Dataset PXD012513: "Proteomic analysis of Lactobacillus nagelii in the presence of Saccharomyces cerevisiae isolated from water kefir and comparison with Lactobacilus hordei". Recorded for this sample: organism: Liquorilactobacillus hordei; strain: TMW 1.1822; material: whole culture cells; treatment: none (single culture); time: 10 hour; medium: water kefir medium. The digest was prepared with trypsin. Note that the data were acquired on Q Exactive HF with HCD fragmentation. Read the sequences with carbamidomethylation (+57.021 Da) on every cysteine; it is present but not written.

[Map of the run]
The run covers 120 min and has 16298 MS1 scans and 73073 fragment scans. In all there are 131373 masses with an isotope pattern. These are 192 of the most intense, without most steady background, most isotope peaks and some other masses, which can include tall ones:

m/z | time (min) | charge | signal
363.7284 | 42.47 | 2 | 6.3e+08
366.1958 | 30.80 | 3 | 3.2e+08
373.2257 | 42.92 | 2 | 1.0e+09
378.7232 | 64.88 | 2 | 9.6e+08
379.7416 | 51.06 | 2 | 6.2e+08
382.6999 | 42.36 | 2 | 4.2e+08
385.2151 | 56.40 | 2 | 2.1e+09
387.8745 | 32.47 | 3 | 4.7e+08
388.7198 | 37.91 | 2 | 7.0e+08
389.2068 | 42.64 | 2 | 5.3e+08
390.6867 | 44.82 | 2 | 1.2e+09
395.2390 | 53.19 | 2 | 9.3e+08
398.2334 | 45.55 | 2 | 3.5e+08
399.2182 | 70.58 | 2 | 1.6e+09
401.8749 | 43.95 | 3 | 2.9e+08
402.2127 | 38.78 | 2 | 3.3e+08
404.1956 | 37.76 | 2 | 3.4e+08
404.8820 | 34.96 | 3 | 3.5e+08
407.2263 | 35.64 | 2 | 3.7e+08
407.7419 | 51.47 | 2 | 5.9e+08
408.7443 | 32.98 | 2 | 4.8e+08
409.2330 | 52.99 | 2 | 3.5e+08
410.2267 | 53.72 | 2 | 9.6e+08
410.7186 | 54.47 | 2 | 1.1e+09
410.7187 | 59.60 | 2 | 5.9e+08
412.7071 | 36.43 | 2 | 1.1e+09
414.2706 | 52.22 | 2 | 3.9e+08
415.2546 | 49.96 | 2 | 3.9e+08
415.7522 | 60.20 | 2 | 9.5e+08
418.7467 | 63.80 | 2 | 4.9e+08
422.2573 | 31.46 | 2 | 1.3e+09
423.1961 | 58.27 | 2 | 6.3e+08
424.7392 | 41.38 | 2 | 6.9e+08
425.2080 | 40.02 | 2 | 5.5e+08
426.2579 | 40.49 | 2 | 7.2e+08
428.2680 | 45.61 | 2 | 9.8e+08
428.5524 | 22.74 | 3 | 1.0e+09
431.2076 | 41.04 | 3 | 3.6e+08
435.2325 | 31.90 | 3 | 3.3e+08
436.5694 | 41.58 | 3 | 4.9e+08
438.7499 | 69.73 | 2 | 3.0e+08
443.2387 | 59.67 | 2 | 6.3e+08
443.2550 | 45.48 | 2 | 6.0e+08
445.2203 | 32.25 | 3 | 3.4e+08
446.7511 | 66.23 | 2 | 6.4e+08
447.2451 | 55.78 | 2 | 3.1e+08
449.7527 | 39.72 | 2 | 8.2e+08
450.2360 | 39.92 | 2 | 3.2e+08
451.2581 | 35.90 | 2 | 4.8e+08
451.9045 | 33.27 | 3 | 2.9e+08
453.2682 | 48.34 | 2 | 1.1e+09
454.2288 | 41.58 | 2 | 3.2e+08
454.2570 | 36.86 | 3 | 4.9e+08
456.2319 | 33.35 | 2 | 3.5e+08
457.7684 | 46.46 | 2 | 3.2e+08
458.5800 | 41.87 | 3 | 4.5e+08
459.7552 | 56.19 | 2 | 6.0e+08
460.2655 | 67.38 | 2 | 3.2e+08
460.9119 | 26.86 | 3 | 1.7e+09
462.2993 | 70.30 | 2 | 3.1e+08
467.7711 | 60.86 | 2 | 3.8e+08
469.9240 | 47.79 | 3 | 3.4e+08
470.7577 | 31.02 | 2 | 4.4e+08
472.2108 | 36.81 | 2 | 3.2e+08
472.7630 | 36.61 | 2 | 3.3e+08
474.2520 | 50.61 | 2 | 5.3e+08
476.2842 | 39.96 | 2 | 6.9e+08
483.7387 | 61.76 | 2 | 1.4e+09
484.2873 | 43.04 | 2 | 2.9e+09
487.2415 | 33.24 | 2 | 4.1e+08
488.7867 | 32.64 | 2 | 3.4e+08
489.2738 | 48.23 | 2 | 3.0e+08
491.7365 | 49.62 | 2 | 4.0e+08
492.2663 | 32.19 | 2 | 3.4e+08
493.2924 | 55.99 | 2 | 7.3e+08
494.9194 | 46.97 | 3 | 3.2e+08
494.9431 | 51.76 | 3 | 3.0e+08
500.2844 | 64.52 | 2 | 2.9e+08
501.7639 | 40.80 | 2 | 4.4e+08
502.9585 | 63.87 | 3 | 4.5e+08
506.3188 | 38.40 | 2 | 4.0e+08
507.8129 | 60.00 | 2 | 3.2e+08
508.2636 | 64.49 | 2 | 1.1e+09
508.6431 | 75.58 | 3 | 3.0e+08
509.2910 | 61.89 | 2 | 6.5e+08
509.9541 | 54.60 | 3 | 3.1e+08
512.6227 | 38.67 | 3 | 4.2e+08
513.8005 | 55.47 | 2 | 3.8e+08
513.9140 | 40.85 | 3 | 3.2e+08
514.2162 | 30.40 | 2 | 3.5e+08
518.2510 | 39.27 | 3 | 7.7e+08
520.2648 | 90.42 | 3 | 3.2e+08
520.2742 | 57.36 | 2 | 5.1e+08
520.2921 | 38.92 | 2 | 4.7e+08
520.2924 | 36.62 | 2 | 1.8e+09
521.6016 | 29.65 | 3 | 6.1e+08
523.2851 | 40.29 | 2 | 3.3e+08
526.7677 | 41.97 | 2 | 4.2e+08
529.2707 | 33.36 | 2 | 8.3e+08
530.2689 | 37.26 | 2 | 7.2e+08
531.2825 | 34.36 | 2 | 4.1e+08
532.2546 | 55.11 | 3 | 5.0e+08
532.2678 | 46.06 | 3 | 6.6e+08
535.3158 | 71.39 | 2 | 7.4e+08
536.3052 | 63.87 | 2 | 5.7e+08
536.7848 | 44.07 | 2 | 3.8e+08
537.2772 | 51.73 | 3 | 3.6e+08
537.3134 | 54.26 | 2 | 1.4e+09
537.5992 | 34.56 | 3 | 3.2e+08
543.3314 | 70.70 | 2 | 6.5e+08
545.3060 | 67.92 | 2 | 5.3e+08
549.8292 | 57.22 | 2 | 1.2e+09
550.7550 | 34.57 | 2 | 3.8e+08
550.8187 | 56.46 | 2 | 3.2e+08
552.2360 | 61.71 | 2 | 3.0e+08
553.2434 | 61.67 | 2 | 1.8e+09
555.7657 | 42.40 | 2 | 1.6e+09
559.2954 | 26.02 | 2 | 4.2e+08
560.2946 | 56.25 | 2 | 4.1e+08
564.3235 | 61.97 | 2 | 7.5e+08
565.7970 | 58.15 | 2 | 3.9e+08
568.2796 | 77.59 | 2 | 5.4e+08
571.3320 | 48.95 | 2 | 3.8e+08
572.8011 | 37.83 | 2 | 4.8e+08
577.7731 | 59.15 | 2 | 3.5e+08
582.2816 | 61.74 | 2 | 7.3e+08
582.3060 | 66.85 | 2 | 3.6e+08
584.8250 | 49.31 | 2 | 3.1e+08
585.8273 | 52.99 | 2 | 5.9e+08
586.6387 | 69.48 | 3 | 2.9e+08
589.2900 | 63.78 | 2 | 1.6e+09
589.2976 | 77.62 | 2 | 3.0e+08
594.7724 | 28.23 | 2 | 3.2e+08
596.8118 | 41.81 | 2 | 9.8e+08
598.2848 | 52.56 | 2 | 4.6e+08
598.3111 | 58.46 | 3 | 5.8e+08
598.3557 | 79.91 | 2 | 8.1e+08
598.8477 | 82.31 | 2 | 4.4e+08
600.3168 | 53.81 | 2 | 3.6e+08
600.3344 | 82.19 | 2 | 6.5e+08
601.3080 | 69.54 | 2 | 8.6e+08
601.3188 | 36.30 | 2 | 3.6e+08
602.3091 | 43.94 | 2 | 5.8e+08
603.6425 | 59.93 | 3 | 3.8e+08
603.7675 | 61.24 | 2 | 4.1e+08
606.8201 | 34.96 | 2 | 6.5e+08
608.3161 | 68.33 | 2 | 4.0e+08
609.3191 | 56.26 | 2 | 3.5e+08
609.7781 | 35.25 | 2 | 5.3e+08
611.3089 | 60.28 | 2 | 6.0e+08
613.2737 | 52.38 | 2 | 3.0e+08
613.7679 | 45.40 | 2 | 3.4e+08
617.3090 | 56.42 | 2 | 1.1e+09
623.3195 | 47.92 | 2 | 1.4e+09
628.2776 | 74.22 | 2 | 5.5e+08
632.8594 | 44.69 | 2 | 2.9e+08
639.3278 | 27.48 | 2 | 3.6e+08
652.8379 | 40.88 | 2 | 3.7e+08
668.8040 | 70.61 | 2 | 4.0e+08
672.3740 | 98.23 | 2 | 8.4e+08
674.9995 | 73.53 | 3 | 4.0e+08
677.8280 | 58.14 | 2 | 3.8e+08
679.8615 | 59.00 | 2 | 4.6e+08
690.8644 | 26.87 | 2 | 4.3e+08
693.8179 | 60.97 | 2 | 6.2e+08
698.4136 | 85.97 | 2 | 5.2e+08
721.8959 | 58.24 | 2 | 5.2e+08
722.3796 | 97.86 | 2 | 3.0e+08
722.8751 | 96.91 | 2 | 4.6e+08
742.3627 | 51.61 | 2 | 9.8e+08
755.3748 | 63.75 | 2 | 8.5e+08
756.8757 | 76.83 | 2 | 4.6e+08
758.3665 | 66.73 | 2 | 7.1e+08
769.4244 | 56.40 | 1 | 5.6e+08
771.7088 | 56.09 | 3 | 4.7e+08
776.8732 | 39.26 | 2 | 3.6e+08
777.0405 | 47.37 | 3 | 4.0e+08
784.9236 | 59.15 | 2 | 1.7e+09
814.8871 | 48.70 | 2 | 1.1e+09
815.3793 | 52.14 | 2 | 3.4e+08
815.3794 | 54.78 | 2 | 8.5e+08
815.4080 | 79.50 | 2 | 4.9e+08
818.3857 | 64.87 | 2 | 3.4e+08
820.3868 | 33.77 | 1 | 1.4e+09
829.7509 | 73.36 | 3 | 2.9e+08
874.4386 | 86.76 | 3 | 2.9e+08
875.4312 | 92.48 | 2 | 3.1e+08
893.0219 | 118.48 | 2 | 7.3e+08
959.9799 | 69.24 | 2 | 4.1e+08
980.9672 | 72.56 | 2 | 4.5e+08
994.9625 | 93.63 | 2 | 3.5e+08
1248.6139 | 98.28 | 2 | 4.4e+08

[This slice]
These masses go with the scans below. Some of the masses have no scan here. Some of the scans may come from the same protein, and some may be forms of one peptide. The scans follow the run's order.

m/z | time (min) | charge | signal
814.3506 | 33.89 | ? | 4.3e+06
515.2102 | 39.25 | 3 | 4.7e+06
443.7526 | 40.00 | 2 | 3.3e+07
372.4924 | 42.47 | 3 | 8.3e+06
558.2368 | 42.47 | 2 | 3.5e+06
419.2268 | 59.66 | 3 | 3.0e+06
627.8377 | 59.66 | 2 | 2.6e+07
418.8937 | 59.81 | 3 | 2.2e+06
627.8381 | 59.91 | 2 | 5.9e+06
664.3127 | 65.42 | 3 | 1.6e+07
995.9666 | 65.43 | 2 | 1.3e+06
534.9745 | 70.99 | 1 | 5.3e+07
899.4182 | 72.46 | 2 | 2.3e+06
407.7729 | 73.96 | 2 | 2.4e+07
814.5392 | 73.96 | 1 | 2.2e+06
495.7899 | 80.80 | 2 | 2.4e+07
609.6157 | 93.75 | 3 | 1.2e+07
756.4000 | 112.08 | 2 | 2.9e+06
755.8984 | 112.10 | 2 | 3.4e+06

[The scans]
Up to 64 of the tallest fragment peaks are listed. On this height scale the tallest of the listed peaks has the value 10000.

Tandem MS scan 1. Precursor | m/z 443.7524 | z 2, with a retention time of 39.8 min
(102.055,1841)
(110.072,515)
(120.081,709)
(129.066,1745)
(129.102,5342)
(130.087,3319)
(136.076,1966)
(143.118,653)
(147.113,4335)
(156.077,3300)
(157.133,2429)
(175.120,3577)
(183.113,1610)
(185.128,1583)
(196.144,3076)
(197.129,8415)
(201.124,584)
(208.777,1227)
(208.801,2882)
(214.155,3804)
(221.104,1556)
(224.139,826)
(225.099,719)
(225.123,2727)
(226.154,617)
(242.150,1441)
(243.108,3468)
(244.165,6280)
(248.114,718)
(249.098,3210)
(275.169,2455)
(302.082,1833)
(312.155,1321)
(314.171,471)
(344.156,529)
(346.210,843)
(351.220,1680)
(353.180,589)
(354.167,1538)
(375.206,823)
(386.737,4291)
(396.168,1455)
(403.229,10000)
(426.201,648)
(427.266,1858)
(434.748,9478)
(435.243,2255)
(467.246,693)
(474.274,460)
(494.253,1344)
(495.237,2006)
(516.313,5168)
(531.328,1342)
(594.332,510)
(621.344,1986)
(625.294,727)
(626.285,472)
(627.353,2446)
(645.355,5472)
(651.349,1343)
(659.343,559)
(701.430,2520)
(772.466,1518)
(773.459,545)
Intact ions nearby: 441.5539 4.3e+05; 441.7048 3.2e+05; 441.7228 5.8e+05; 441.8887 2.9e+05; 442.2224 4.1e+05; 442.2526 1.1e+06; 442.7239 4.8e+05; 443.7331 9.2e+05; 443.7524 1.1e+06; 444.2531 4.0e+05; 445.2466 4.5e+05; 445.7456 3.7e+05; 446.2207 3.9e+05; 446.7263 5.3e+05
Candidate peptides:
1) QIELGAGAK, probability 99%
From: Dipeptidase PepV (BSQ49_08040, A0A3Q8CKJ9, Liquorilactobacillus hordei)
Fragment ions: {"102.055": "imm(E)", "129.066": "internal GA", "129.102": "y1-H2O", "130.087": "y1-NH3", "147.113": "y1", "201.124": "y2-NH3", "214.155": "a2", "224.139": "b2-H2O", "225.123": "b2-NH3", "242.150": "b2", "275.169": "y3", "346.210": "y4", "353.180": "b3-H2O", "354.167": "b3-NH3", "403.229": "y5", "434.748": "precursor-H2O^2+", "435.243": "precursor-NH3^2+", "467.246": "b4-NH3", "516.313": "y6", "645.355": "y7", "651.349": "b7-H2O"}

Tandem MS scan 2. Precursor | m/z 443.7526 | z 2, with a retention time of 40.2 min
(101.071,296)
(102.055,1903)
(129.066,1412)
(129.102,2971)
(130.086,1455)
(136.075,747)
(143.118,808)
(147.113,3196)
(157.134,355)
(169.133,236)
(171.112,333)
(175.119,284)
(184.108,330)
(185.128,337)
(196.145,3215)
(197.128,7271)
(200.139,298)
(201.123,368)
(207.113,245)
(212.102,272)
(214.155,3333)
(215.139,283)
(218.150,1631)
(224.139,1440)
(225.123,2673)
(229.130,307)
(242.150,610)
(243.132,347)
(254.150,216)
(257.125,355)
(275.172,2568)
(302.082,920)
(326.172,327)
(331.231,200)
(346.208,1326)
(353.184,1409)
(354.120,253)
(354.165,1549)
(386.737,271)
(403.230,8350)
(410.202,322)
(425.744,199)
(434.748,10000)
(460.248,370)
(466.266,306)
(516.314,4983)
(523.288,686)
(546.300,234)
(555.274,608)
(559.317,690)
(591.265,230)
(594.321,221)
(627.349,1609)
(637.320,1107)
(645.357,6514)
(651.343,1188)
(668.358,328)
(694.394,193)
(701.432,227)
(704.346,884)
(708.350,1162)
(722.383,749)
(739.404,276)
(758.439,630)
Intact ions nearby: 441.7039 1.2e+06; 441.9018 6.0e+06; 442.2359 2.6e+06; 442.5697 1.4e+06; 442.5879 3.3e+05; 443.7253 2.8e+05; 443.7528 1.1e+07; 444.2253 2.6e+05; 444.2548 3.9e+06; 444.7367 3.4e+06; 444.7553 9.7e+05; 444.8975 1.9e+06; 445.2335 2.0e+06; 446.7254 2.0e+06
Same precursor as scan 1 and at about the same time. Shared peaks include that scan's b2, y1, y3, y4, y5, y6 and y7.
Candidate peptides:
1) QIELGAGAK, probability 99%
From: Dipeptidase PepV (BSQ49_08040, A0A3Q8CKJ9, Liquorilactobacillus hordei)
Fragment ions: {"101.071": "a1", "102.055": "imm(E)", "129.066": "internal GA", "129.102": "y1-H2O", "130.086": "y1-NH3", "143.118": "internal LG-CO", "147.113": "y1", "171.112": "internal LG", "200.139": "y2-H2O", "201.123": "y2-NH3", "214.155": "a2", "215.139": "internal IE-CO", "218.150": "y2", "224.139": "b2-H2O", "225.123": "b2-NH3", "242.150": "b2", "243.132": "internal IE", "257.125": "internal GAGA", "275.172": "y3", "346.208": "y4", "353.184": "b3-H2O", "354.165": "b3-NH3", "403.230": "y5", "434.748": "precursor-H2O^2+", "466.266": "b4-H2O", "516.314": "y6", "523.288": "b5-H2O", "594.321": "b6-H2O", "627.349": "y7-H2O", "645.357": "y7", "651.343": "b7-H2O", "722.383": "b8-H2O", "758.439": "y8"}

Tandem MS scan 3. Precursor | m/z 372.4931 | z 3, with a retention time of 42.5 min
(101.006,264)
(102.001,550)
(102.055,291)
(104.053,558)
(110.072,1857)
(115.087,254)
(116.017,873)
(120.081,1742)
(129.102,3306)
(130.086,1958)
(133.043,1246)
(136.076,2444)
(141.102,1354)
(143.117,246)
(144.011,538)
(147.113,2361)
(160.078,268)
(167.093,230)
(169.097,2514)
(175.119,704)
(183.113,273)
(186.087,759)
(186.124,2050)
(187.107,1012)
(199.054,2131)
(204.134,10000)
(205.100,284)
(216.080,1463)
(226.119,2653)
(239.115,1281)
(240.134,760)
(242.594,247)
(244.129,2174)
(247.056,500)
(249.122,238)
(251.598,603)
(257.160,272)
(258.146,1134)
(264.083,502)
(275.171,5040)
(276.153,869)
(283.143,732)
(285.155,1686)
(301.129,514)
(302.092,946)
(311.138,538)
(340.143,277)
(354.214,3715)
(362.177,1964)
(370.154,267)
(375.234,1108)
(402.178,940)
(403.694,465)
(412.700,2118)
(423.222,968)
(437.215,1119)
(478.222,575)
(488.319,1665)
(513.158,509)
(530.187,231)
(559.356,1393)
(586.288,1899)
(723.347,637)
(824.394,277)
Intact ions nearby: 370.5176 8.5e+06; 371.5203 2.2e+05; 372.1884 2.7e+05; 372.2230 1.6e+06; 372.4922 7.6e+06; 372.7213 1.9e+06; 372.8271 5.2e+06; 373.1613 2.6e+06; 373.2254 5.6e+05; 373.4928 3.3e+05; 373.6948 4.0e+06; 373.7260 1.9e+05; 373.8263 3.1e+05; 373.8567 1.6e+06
Candidate peptides:
1) CMTHYFEK, probability 99%
From: Dipeptidase PepV (BSQ49_08040, A0A3Q8CKJ9, Liquorilactobacillus hordei)
Fragment ions: {"102.055": "imm(E)", "104.053": "imm(M)", "110.072": "imm(H)", "120.081": "imm(F)", "129.102": "y1-H2O", "130.086": "y1-NH3", "133.043": "a1", "136.076": "imm(Y)", "147.113": "y1", "258.146": "y2-H2O", "264.083": "a2", "276.153": "y2", "362.177": "y5^2+", "370.154": "internal MTH", "402.178": "internal THY", "403.694": "y6-H2O^2+", "412.700": "y6^2+", "423.222": "y3", "478.222": "y7^2+", "530.187": "b4", "586.288": "y4", "723.347": "y5", "824.394": "y6"}
Likely also present: GGAALSIR (2+), giving y1 175.119, b3 186.087, y3 375.234, y4 488.319, y5 559.356

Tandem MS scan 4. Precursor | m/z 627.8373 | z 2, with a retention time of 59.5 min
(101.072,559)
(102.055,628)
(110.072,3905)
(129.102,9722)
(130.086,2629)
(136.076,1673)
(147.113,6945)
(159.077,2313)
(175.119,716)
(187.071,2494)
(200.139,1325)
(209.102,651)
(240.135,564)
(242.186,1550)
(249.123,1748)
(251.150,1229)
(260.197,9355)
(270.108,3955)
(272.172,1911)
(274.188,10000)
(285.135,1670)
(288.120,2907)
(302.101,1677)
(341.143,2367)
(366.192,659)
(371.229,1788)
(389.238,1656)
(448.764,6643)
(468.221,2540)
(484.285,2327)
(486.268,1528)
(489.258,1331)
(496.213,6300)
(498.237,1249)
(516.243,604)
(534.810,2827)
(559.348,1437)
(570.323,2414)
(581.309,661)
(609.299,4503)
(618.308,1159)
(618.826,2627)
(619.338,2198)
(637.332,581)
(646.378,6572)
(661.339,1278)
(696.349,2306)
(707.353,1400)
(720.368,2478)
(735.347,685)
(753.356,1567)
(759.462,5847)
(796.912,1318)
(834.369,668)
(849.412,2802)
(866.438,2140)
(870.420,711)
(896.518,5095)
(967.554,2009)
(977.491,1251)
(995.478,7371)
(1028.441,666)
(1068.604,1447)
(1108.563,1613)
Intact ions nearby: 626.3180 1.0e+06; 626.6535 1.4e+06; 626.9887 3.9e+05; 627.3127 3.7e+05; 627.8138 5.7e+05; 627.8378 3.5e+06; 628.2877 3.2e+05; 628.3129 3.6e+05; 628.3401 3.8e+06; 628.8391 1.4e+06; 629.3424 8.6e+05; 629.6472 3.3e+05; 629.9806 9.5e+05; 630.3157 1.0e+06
Candidate peptides:
1) DATAHISGIELK, probability 99%
From: Dipeptidase PepV (BSQ49_08040, A0A3Q8CKJ9, Liquorilactobacillus hordei)
Fragment ions: {"102.055": "imm(E)", "110.072": "imm(H)", "129.102": "y1-H2O", "130.086": "y1-NH3", "147.113": "y1", "159.077": "a2", "187.071": "b2", "209.102": "internal AH", "242.186": "y2-H2O", "251.150": "internal HI", "260.197": "y2", "270.108": "b3-H2O", "288.120": "b3", "341.143": "b4-H2O", "371.229": "y3-H2O", "389.238": "y3", "448.764": "y8^2+", "468.221": "a5", "484.285": "y9^2+", "496.213": "b5", "498.237": "b10^2+", "534.810": "y10^2+", "559.348": "y5", "570.323": "y11^2+", "609.299": "b6", "618.826": "precursor-H2O^2+", "646.378": "y6", "735.347": "b8-H2O", "753.356": "b8", "759.462": "y7", "866.438": "b9", "896.518": "y8", "967.554": "y9", "995.478": "b10", "1068.604": "y10", "1108.563": "b11"}

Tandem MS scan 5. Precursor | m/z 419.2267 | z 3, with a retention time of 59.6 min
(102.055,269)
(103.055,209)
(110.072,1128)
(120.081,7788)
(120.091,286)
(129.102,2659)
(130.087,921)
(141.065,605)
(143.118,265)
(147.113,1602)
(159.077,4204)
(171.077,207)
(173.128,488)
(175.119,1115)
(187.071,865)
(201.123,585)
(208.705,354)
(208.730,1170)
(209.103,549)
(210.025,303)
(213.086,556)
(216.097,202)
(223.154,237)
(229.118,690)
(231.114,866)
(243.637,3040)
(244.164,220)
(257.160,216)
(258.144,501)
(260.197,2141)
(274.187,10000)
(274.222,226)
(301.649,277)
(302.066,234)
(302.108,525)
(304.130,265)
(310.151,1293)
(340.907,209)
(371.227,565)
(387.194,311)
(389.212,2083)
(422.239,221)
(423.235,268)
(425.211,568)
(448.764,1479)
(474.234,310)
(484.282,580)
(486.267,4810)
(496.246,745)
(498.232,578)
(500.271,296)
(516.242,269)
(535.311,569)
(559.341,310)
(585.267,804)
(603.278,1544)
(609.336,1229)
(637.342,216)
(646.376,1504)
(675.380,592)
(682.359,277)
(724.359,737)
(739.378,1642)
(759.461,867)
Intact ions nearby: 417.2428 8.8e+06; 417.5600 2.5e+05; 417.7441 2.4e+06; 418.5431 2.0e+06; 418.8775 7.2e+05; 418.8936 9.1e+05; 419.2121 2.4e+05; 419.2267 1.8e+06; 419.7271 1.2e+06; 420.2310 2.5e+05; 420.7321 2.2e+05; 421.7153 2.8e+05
Candidate peptides:
1) DATAHISGIELK picked at isotope +1, probability 99%
From: Dipeptidase PepV (BSQ49_08040, A0A3Q8CKJ9, Liquorilactobacillus hordei)
Fragment ions: {"102.055": "imm(E)", "110.072": "imm(H)", "129.102": "y1-H2O", "130.087": "y1-NH3", "147.113": "y1", "159.077": "a2", "187.071": "b2", "258.144": "internal ISG", "260.197": "y2", "310.151": "internal TAH", "371.227": "y3-H2O", "423.235": "internal TAHI", "448.764": "y8^2+", "484.282": "y9^2+", "559.341": "y5", "646.376": "y6", "759.461": "y7"}

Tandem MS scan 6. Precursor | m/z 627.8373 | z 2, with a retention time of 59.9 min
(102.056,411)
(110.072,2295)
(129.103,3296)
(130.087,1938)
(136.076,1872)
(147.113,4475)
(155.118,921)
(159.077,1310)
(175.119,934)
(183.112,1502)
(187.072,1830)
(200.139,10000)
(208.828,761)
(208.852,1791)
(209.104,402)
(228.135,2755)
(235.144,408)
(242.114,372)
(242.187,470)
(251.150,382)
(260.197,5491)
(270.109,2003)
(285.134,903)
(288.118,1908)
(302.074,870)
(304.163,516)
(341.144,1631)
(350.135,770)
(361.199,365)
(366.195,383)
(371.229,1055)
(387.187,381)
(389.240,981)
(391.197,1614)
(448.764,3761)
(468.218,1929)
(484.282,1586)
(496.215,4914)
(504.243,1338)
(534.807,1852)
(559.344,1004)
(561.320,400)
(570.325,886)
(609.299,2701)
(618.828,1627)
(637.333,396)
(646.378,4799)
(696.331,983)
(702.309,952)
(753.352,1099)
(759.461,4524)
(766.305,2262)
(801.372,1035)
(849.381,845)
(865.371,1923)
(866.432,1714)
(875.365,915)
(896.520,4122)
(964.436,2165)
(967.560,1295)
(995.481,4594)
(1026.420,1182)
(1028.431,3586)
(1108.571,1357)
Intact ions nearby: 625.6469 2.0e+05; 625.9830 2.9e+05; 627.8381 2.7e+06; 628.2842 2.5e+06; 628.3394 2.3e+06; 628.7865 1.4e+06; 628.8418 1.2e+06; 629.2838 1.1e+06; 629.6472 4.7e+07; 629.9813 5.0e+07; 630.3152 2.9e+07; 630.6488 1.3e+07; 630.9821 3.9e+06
Same precursor as scan 4 and at about the same time. Shared peaks include scan 4's y6, y7, y8, y8^2+, y9, y9^2+, y10^2+ and y11^2+.
Candidate peptides:
1) DATAHISGIELK, probability 99%
From: Dipeptidase PepV (BSQ49_08040, A0A3Q8CKJ9, Liquorilactobacillus hordei)
Fragment ions: {"102.056": "imm(E)", "110.072": "imm(H)", "129.103": "y1-H2O", "130.087": "y1-NH3", "147.113": "y1", "159.077": "a2", "187.072": "b2", "209.104": "internal AH", "242.187": "y2-H2O", "251.150": "internal HI", "260.197": "y2", "270.109": "b3-H2O", "288.118": "b3", "341.144": "b4-H2O", "371.229": "y3-H2O", "387.187": "internal SGIE", "389.240": "y3", "448.764": "y8^2+", "468.218": "a5", "484.282": "y9^2+", "496.215": "b5", "534.807": "y10^2+", "559.344": "y5", "561.320": "y11-H2O^2+", "570.325": "y11^2+", "609.299": "b6", "618.828": "precursor-H2O^2+", "646.378": "y6", "696.331": "b7", "753.352": "b8", "759.461": "y7", "866.432": "b9", "896.520": "y8", "967.560": "y9", "995.481": "b10", "1108.571": "b11"}

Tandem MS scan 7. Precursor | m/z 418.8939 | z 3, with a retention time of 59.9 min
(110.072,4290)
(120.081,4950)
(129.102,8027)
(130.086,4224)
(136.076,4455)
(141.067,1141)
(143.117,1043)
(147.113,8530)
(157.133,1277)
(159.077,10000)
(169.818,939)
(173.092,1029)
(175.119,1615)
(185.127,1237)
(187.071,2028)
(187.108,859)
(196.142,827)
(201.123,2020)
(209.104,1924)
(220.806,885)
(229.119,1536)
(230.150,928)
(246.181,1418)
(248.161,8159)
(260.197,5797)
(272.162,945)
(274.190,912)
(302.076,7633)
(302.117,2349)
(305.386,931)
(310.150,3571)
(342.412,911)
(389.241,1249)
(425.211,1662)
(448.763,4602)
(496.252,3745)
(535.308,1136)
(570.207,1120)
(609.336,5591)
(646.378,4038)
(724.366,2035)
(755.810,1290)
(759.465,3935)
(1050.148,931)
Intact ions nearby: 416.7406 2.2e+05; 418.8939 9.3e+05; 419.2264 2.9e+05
The same neutral mass as scan 4, at another charge and at about the same time. Recurring here: scan 4's b2, y1, y2, y3, y6, y7 and y8^2+.
Candidate peptides:
1) DATAHISGIELK, probability 99%
From: Dipeptidase PepV (BSQ49_08040, A0A3Q8CKJ9, Liquorilactobacillus hordei)
Fragment ions: {"110.072": "imm(H)", "129.102": "y1-H2O", "130.086": "y1-NH3", "147.113": "y1", "159.077": "a2", "187.071": "b2", "260.197": "y2", "310.150": "internal TAH", "389.241": "y3", "448.763": "y8^2+", "646.378": "y6", "759.465": "y7"}

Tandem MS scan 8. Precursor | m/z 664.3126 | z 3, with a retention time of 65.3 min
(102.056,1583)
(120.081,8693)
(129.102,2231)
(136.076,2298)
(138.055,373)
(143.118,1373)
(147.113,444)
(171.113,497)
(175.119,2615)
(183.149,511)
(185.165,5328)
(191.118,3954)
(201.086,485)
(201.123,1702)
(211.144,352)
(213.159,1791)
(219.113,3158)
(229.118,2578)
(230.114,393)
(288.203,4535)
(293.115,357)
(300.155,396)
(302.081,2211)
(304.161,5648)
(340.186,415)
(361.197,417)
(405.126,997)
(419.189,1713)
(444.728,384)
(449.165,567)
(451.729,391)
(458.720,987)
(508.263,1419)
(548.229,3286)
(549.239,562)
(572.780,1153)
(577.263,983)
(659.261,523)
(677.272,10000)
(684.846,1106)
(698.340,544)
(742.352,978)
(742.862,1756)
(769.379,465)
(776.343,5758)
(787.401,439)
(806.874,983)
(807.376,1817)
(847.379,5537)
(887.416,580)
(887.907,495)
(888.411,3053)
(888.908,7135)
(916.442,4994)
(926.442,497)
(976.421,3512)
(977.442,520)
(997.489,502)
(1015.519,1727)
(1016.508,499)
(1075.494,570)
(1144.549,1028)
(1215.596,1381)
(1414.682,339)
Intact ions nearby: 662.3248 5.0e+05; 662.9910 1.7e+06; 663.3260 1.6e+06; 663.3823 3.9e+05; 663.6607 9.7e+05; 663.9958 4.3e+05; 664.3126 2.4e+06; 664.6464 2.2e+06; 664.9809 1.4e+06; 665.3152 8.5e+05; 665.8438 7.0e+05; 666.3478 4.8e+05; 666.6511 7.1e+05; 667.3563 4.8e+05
Candidate peptides:
1) FADDKPIEVEAVEEDER, probability 99%
From: Dipeptidase PepV (BSQ49_08040, A0A3Q8CKJ9, Liquorilactobacillus hordei)
Fragment ions: {"102.056": "imm(E)", "120.081": "imm(F)", "143.118": "internal AV-CO", "171.113": "internal AV", "175.119": "y1", "183.149": "internal PI-CO", "191.118": "a2", "201.086": "internal EA", "201.123": "internal EV-CO", "211.144": "internal PI", "219.113": "b2", "229.118": "internal EV", "300.155": "internal VEA", "304.161": "y2", "340.186": "internal PIE", "419.189": "y3", "449.165": "b4", "458.720": "b8^2+", "508.263": "b9^2+", "548.229": "y4", "572.780": "b10^2+", "577.263": "b5", "659.261": "y5-H2O", "677.272": "y5", "769.379": "b7-H2O", "776.343": "y6", "787.401": "b7", "847.379": "y7", "916.442": "b8", "976.421": "y8", "997.489": "b9-H2O", "1015.519": "b9", "1075.494": "y9", "1144.549": "b10", "1215.596": "b11", "1414.682": "y12"}

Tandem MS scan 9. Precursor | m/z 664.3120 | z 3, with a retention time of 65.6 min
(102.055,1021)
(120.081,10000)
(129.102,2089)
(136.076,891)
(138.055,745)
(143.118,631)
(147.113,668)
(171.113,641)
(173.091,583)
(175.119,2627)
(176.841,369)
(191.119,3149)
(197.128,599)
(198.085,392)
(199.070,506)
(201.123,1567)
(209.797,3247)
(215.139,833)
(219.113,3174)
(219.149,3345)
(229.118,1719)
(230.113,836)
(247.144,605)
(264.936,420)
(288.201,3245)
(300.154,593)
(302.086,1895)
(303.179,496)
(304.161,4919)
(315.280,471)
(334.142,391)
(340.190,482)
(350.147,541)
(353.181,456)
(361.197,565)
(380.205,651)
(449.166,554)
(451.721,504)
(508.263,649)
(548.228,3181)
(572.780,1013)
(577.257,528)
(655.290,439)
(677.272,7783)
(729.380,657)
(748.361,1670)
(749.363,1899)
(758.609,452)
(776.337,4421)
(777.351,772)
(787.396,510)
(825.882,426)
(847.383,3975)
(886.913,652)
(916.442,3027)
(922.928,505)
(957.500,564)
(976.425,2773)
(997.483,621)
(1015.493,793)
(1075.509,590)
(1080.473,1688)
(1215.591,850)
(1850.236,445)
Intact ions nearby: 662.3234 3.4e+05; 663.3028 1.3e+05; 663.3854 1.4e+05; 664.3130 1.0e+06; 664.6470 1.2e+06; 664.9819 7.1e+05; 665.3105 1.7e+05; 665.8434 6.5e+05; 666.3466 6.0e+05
The same precursor as scan 8 and at about the same time. The peaks in common include that scan's y1, y2, y4, y5, y6, y7, y8 and y9.
Candidate peptides:
1) FADDKPIEVEAVEEDER, probability 99%
From: Dipeptidase PepV (BSQ49_08040, A0A3Q8CKJ9, Liquorilactobacillus hordei)
Fragment ions: {"102.055": "imm(E)", "120.081": "imm(F)", "143.118": "internal AV-CO", "171.113": "internal AV", "175.119": "y1", "191.119": "a2", "201.123": "internal EV-CO", "219.113": "b2", "229.118": "internal EV", "300.154": "internal VEA", "304.161": "y2", "334.142": "b3", "449.166": "b4", "508.263": "b9^2+", "548.228": "y4", "572.780": "b10^2+", "577.257": "b5", "677.272": "y5", "776.337": "y6", "787.396": "b7", "847.383": "y7", "886.913": "y15^2+", "916.442": "b8", "976.425": "y8", "997.483": "b9-H2O", "1015.493": "b9", "1075.509": "y9", "1215.591": "b11"}

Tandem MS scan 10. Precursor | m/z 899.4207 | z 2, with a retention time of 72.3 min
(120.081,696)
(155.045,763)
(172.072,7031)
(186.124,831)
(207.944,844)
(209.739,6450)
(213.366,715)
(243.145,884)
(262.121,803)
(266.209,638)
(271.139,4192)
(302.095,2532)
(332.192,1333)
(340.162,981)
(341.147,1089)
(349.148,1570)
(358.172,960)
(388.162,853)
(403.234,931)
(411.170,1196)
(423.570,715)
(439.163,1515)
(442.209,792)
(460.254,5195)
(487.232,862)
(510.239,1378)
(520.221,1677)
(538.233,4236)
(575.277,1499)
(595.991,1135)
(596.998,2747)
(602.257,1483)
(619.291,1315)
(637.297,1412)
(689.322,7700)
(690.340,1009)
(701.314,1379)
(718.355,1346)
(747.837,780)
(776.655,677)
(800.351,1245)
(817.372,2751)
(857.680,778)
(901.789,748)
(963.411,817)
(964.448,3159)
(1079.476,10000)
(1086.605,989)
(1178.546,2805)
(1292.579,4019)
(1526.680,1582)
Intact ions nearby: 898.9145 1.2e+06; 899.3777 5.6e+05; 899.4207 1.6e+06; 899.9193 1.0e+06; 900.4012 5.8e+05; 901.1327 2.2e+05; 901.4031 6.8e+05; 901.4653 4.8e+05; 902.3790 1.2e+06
Candidate peptides:
1) GNVSFNVDFQGGN(deam)GANAK picked at isotope +1, probability 90%
From: Dipeptidase PepV (BSQ49_08040, A0A3Q8CKJ9, Liquorilactobacillus hordei)
Fragment ions: {"120.081": "imm(F)", "155.045": "b2-NH3", "172.072": "b2", "243.145": "a3", "262.121": "internal FN", "271.139": "b3", "332.192": "y3", "340.162": "b4-H2O", "341.147": "b4-NH3", "349.148": "internal SFN", "358.172": "b4", "403.234": "y4", "460.254": "y5", "487.232": "b5-H2O", "575.277": "y6", "602.257": "b6-NH3", "619.291": "b6", "689.322": "y8", "701.314": "b7-NH3", "718.355": "b7", "800.351": "y9-NH3", "817.372": "y9", "963.411": "b9-NH3", "964.448": "y10", "1079.476": "y11", "1178.546": "y12", "1292.579": "y13", "1526.680": "y15"}

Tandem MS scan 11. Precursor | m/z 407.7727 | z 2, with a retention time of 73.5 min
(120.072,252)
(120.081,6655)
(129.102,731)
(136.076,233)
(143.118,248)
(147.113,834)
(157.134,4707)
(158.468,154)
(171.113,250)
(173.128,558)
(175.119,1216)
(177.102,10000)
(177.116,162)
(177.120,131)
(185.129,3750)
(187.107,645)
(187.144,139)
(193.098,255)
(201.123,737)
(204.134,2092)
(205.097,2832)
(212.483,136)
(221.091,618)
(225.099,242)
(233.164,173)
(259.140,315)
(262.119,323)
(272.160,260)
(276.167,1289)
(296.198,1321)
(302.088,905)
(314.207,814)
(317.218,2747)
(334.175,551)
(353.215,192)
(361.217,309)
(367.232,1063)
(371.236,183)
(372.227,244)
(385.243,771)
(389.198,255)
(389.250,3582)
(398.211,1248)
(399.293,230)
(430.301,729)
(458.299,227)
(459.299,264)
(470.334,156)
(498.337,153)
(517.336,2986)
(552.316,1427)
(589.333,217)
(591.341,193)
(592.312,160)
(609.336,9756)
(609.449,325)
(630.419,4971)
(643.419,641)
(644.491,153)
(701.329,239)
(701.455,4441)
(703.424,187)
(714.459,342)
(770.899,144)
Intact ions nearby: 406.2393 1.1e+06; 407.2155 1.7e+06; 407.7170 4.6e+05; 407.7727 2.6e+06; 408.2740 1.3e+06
Candidate peptides:
1) IAISIIGK, probability 99%
From: Dipeptidase PepV (BSQ49_08040, A0A3Q8CKJ9, Liquorilactobacillus hordei)
Fragment ions: {"129.102": "y1-H2O", "147.113": "y1", "157.134": "a2", "185.129": "b2", "187.107": "y2-NH3", "204.134": "y2", "272.160": "internal AIS", "296.198": "internal ISI-H2O", "314.207": "internal ISI", "317.218": "y3", "367.232": "b4-H2O", "385.243": "b4", "430.301": "y4", "517.336": "y5", "630.419": "y6", "701.455": "y7"}

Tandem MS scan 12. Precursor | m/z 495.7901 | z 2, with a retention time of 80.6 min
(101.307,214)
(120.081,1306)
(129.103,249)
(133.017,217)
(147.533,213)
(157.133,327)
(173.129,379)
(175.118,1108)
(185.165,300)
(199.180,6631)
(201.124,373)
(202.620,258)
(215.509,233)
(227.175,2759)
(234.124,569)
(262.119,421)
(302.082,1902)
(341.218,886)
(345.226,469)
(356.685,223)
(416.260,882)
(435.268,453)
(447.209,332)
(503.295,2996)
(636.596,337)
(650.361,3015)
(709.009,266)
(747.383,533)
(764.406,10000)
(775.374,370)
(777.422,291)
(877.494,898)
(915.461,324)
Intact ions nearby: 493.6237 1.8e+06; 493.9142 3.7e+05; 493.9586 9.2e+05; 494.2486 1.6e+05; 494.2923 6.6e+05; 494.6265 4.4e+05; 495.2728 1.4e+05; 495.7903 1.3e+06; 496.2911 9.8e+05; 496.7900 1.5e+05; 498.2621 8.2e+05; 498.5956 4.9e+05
Candidate peptides:
1) LLNFSAGLR, probability 99%
From: Dipeptidase PepV (BSQ49_08040, A0A3Q8CKJ9, Liquorilactobacillus hordei)
Fragment ions: {"120.081": "imm(F)", "175.118": "y1", "199.180": "a2", "227.175": "b2", "234.124": "internal NF-CO", "262.119": "internal NF", "341.218": "b3", "345.226": "y3", "416.260": "y4", "503.295": "y5", "650.361": "y6", "747.383": "y7-NH3", "764.406": "y7", "877.494": "y8"}

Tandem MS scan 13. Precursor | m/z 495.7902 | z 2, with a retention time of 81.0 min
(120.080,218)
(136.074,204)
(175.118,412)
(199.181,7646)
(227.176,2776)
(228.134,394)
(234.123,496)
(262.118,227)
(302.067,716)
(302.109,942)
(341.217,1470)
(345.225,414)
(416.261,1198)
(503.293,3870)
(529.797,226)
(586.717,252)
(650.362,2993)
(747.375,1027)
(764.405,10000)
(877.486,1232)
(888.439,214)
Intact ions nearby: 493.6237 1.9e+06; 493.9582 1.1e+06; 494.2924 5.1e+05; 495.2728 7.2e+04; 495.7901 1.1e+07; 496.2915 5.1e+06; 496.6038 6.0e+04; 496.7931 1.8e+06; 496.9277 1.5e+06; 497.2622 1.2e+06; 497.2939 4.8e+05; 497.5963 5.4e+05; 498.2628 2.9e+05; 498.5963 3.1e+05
The same precursor as scan 12 and at about the same time. The peaks in common include scan 12's b3, y1, y3, y4, y5, y6, y7 and y8.
Candidate peptides:
1) LLNFSAGLR, probability 99%
From: Dipeptidase PepV (BSQ49_08040, A0A3Q8CKJ9, Liquorilactobacillus hordei)
Fragment ions: {"120.080": "imm(F)", "175.118": "y1", "199.181": "a2", "227.176": "b2", "228.134": "internal LN", "234.123": "internal NF-CO", "262.118": "internal NF", "341.217": "b3", "345.225": "y3", "416.261": "y4", "503.293": "y5", "650.362": "y6", "747.375": "y7-NH3", "764.405": "y7", "877.486": "y8"}

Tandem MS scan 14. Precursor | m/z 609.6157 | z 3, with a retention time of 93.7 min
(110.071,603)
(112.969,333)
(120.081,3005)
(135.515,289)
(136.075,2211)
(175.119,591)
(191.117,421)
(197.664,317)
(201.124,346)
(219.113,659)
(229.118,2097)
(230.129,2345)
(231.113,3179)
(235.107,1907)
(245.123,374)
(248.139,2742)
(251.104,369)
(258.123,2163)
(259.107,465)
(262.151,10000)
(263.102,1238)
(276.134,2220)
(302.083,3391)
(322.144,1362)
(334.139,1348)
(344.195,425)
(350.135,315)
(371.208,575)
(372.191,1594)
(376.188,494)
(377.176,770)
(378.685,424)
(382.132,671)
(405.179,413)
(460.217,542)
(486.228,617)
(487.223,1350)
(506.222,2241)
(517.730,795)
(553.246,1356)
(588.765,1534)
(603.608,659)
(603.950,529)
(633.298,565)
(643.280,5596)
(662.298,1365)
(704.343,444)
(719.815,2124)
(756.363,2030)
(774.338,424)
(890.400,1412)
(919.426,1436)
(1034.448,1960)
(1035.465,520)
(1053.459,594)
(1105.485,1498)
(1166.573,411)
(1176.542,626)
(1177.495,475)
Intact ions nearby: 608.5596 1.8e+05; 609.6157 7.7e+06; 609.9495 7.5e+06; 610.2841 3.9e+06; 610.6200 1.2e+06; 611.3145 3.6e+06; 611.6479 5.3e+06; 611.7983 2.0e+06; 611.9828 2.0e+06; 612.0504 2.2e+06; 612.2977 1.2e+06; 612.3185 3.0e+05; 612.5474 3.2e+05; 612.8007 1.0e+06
Candidate peptides:
1) QFIDFAADYLHEDSR, probability 99%
From: Dipeptidase PepV (BSQ49_08040, A0A3Q8CKJ9, Liquorilactobacillus hordei)
Fragment ions: {"110.071": "imm(H)", "120.081": "imm(F)", "136.075": "imm(Y)", "175.119": "y1", "191.117": "internal FA-CO", "201.124": "internal ID-CO", "219.113": "internal FA", "229.118": "internal ID", "235.107": "internal DF-CO", "245.123": "y2-NH3", "248.139": "a2", "258.123": "b2-H2O", "259.107": "b2-NH3", "262.151": "y2", "263.102": "internal DF", "276.134": "b2", "322.144": "y5^2+", "334.139": "internal DFA", "350.135": "internal ADY", "371.208": "b3-H2O", "372.191": "b3-NH3", "376.188": "internal FID", "377.176": "y3", "378.685": "y6^2+", "382.132": "internal HED", "405.179": "internal DFAA", "460.217": "y7^2+", "486.228": "b4-H2O", "487.223": "b4-NH3", "506.222": "y4", "517.730": "y8^2+", "553.246": "y9^2+", "588.765": "y10^2+", "603.608": "precursor-H2O^3+", "633.298": "b5-H2O", "643.280": "y5", "662.298": "y11^2+", "704.343": "b6-H2O", "719.815": "y12^2+", "756.363": "y6", "774.338": "b13-H2O^2+", "890.400": "b8-H2O", "919.426": "y7", "1034.448": "y8", "1053.459": "b9-H2O", "1105.485": "y9", "1176.542": "y10"}

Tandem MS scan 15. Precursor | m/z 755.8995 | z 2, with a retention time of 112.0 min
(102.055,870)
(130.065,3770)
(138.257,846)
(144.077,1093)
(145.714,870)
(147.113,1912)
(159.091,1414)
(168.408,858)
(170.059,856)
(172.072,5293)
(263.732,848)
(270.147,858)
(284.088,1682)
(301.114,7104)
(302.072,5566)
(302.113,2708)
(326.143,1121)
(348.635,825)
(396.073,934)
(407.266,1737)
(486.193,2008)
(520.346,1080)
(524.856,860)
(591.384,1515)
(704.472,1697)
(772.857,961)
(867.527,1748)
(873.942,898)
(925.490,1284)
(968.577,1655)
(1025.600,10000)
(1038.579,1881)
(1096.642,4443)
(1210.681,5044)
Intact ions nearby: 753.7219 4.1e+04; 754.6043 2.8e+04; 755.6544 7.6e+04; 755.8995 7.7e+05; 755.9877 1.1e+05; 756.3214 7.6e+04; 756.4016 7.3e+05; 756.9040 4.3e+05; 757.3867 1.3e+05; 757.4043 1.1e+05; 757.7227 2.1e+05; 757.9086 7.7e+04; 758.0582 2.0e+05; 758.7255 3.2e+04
Candidate peptides:
1) NGENAGTYLALFLK, probability 99%
From: Dipeptidase PepV (BSQ49_08040, A0A3Q8CKJ9, Liquorilactobacillus hordei)
Fragment ions: {"102.055": "imm(E)", "144.077": "a2", "147.113": "y1", "172.072": "b2", "284.088": "b3-NH3", "301.114": "b3", "407.266": "y3", "486.193": "b5", "520.346": "y4", "591.384": "y5", "704.472": "y6", "867.527": "y7", "968.577": "y8", "1025.600": "y9", "1096.642": "y10", "1210.681": "y11"}

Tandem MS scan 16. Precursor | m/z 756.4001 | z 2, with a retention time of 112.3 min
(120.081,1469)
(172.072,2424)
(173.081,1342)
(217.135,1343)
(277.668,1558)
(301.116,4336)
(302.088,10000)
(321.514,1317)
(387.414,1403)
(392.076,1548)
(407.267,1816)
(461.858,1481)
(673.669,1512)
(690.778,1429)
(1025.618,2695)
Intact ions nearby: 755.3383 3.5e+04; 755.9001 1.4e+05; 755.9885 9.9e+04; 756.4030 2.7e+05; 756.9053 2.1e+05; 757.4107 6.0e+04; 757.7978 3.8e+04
Candidate peptides:
1) NGENAGTYLALFLK picked at isotope +1, probability 80%
From: Dipeptidase PepV (BSQ49_08040, A0A3Q8CKJ9, Liquorilactobacillus hordei), if the peptide is right
Fragment ions: {"120.081": "imm(F)", "172.072": "b2", "301.116": "b3", "407.267": "y3", "1025.618": "y9"}

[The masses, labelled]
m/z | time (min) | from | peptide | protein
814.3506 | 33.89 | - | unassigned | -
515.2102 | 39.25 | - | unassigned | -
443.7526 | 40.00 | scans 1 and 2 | QIELGAGAK | Dipeptidase PepV (A0A3Q8CKJ9)
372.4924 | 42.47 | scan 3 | CMTHYFEK | Dipeptidase PepV (A0A3Q8CKJ9)
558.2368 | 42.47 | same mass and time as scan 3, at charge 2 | CMTHYFEK | Dipeptidase PepV (A0A3Q8CKJ9)
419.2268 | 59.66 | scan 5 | DATAHISGIELK picked at isotope +1 | Dipeptidase PepV (A0A3Q8CKJ9)
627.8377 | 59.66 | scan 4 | DATAHISGIELK | Dipeptidase PepV (A0A3Q8CKJ9)
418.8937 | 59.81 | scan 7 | DATAHISGIELK | Dipeptidase PepV (A0A3Q8CKJ9)
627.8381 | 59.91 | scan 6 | DATAHISGIELK | Dipeptidase PepV (A0A3Q8CKJ9)
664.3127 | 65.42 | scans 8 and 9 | FADDKPIEVEAVEEDER | Dipeptidase PepV (A0A3Q8CKJ9)
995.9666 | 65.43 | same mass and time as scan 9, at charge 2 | FADDKPIEVEAVEEDER | Dipeptidase PepV (A0A3Q8CKJ9)
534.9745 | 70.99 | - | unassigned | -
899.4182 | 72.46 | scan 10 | GNVSFNVDFQGGN(deam)GANAK picked at isotope +1 | Dipeptidase PepV (A0A3Q8CKJ9)
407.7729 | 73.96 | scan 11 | IAISIIGK | Dipeptidase PepV (A0A3Q8CKJ9)
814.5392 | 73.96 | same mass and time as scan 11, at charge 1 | IAISIIGK | Dipeptidase PepV (A0A3Q8CKJ9)
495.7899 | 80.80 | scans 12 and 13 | LLNFSAGLR | Dipeptidase PepV (A0A3Q8CKJ9)
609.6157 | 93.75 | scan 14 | QFIDFAADYLHEDSR | Dipeptidase PepV (A0A3Q8CKJ9)
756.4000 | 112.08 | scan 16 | NGENAGTYLALFLK picked at isotope +1 (uncertain) | Dipeptidase PepV (A0A3Q8CKJ9), if the peptide is right
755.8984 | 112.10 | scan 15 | NGENAGTYLALFLK | Dipeptidase PepV (A0A3Q8CKJ9)

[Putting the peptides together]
- Scans 1, 2, 3, 4, 5, 6, 7, 8, 9, 10, 11, 12, 13, 14 and 15: 9 peptides of Dipeptidase PepV (BSQ49_08040, A0A3Q8CKJ9, Liquorilactobacillus hordei). These scans cover residues 158-165, 187-213, 220-231, 240-264 and 273-310 of its 466 residues. Scan 16 may belong here too.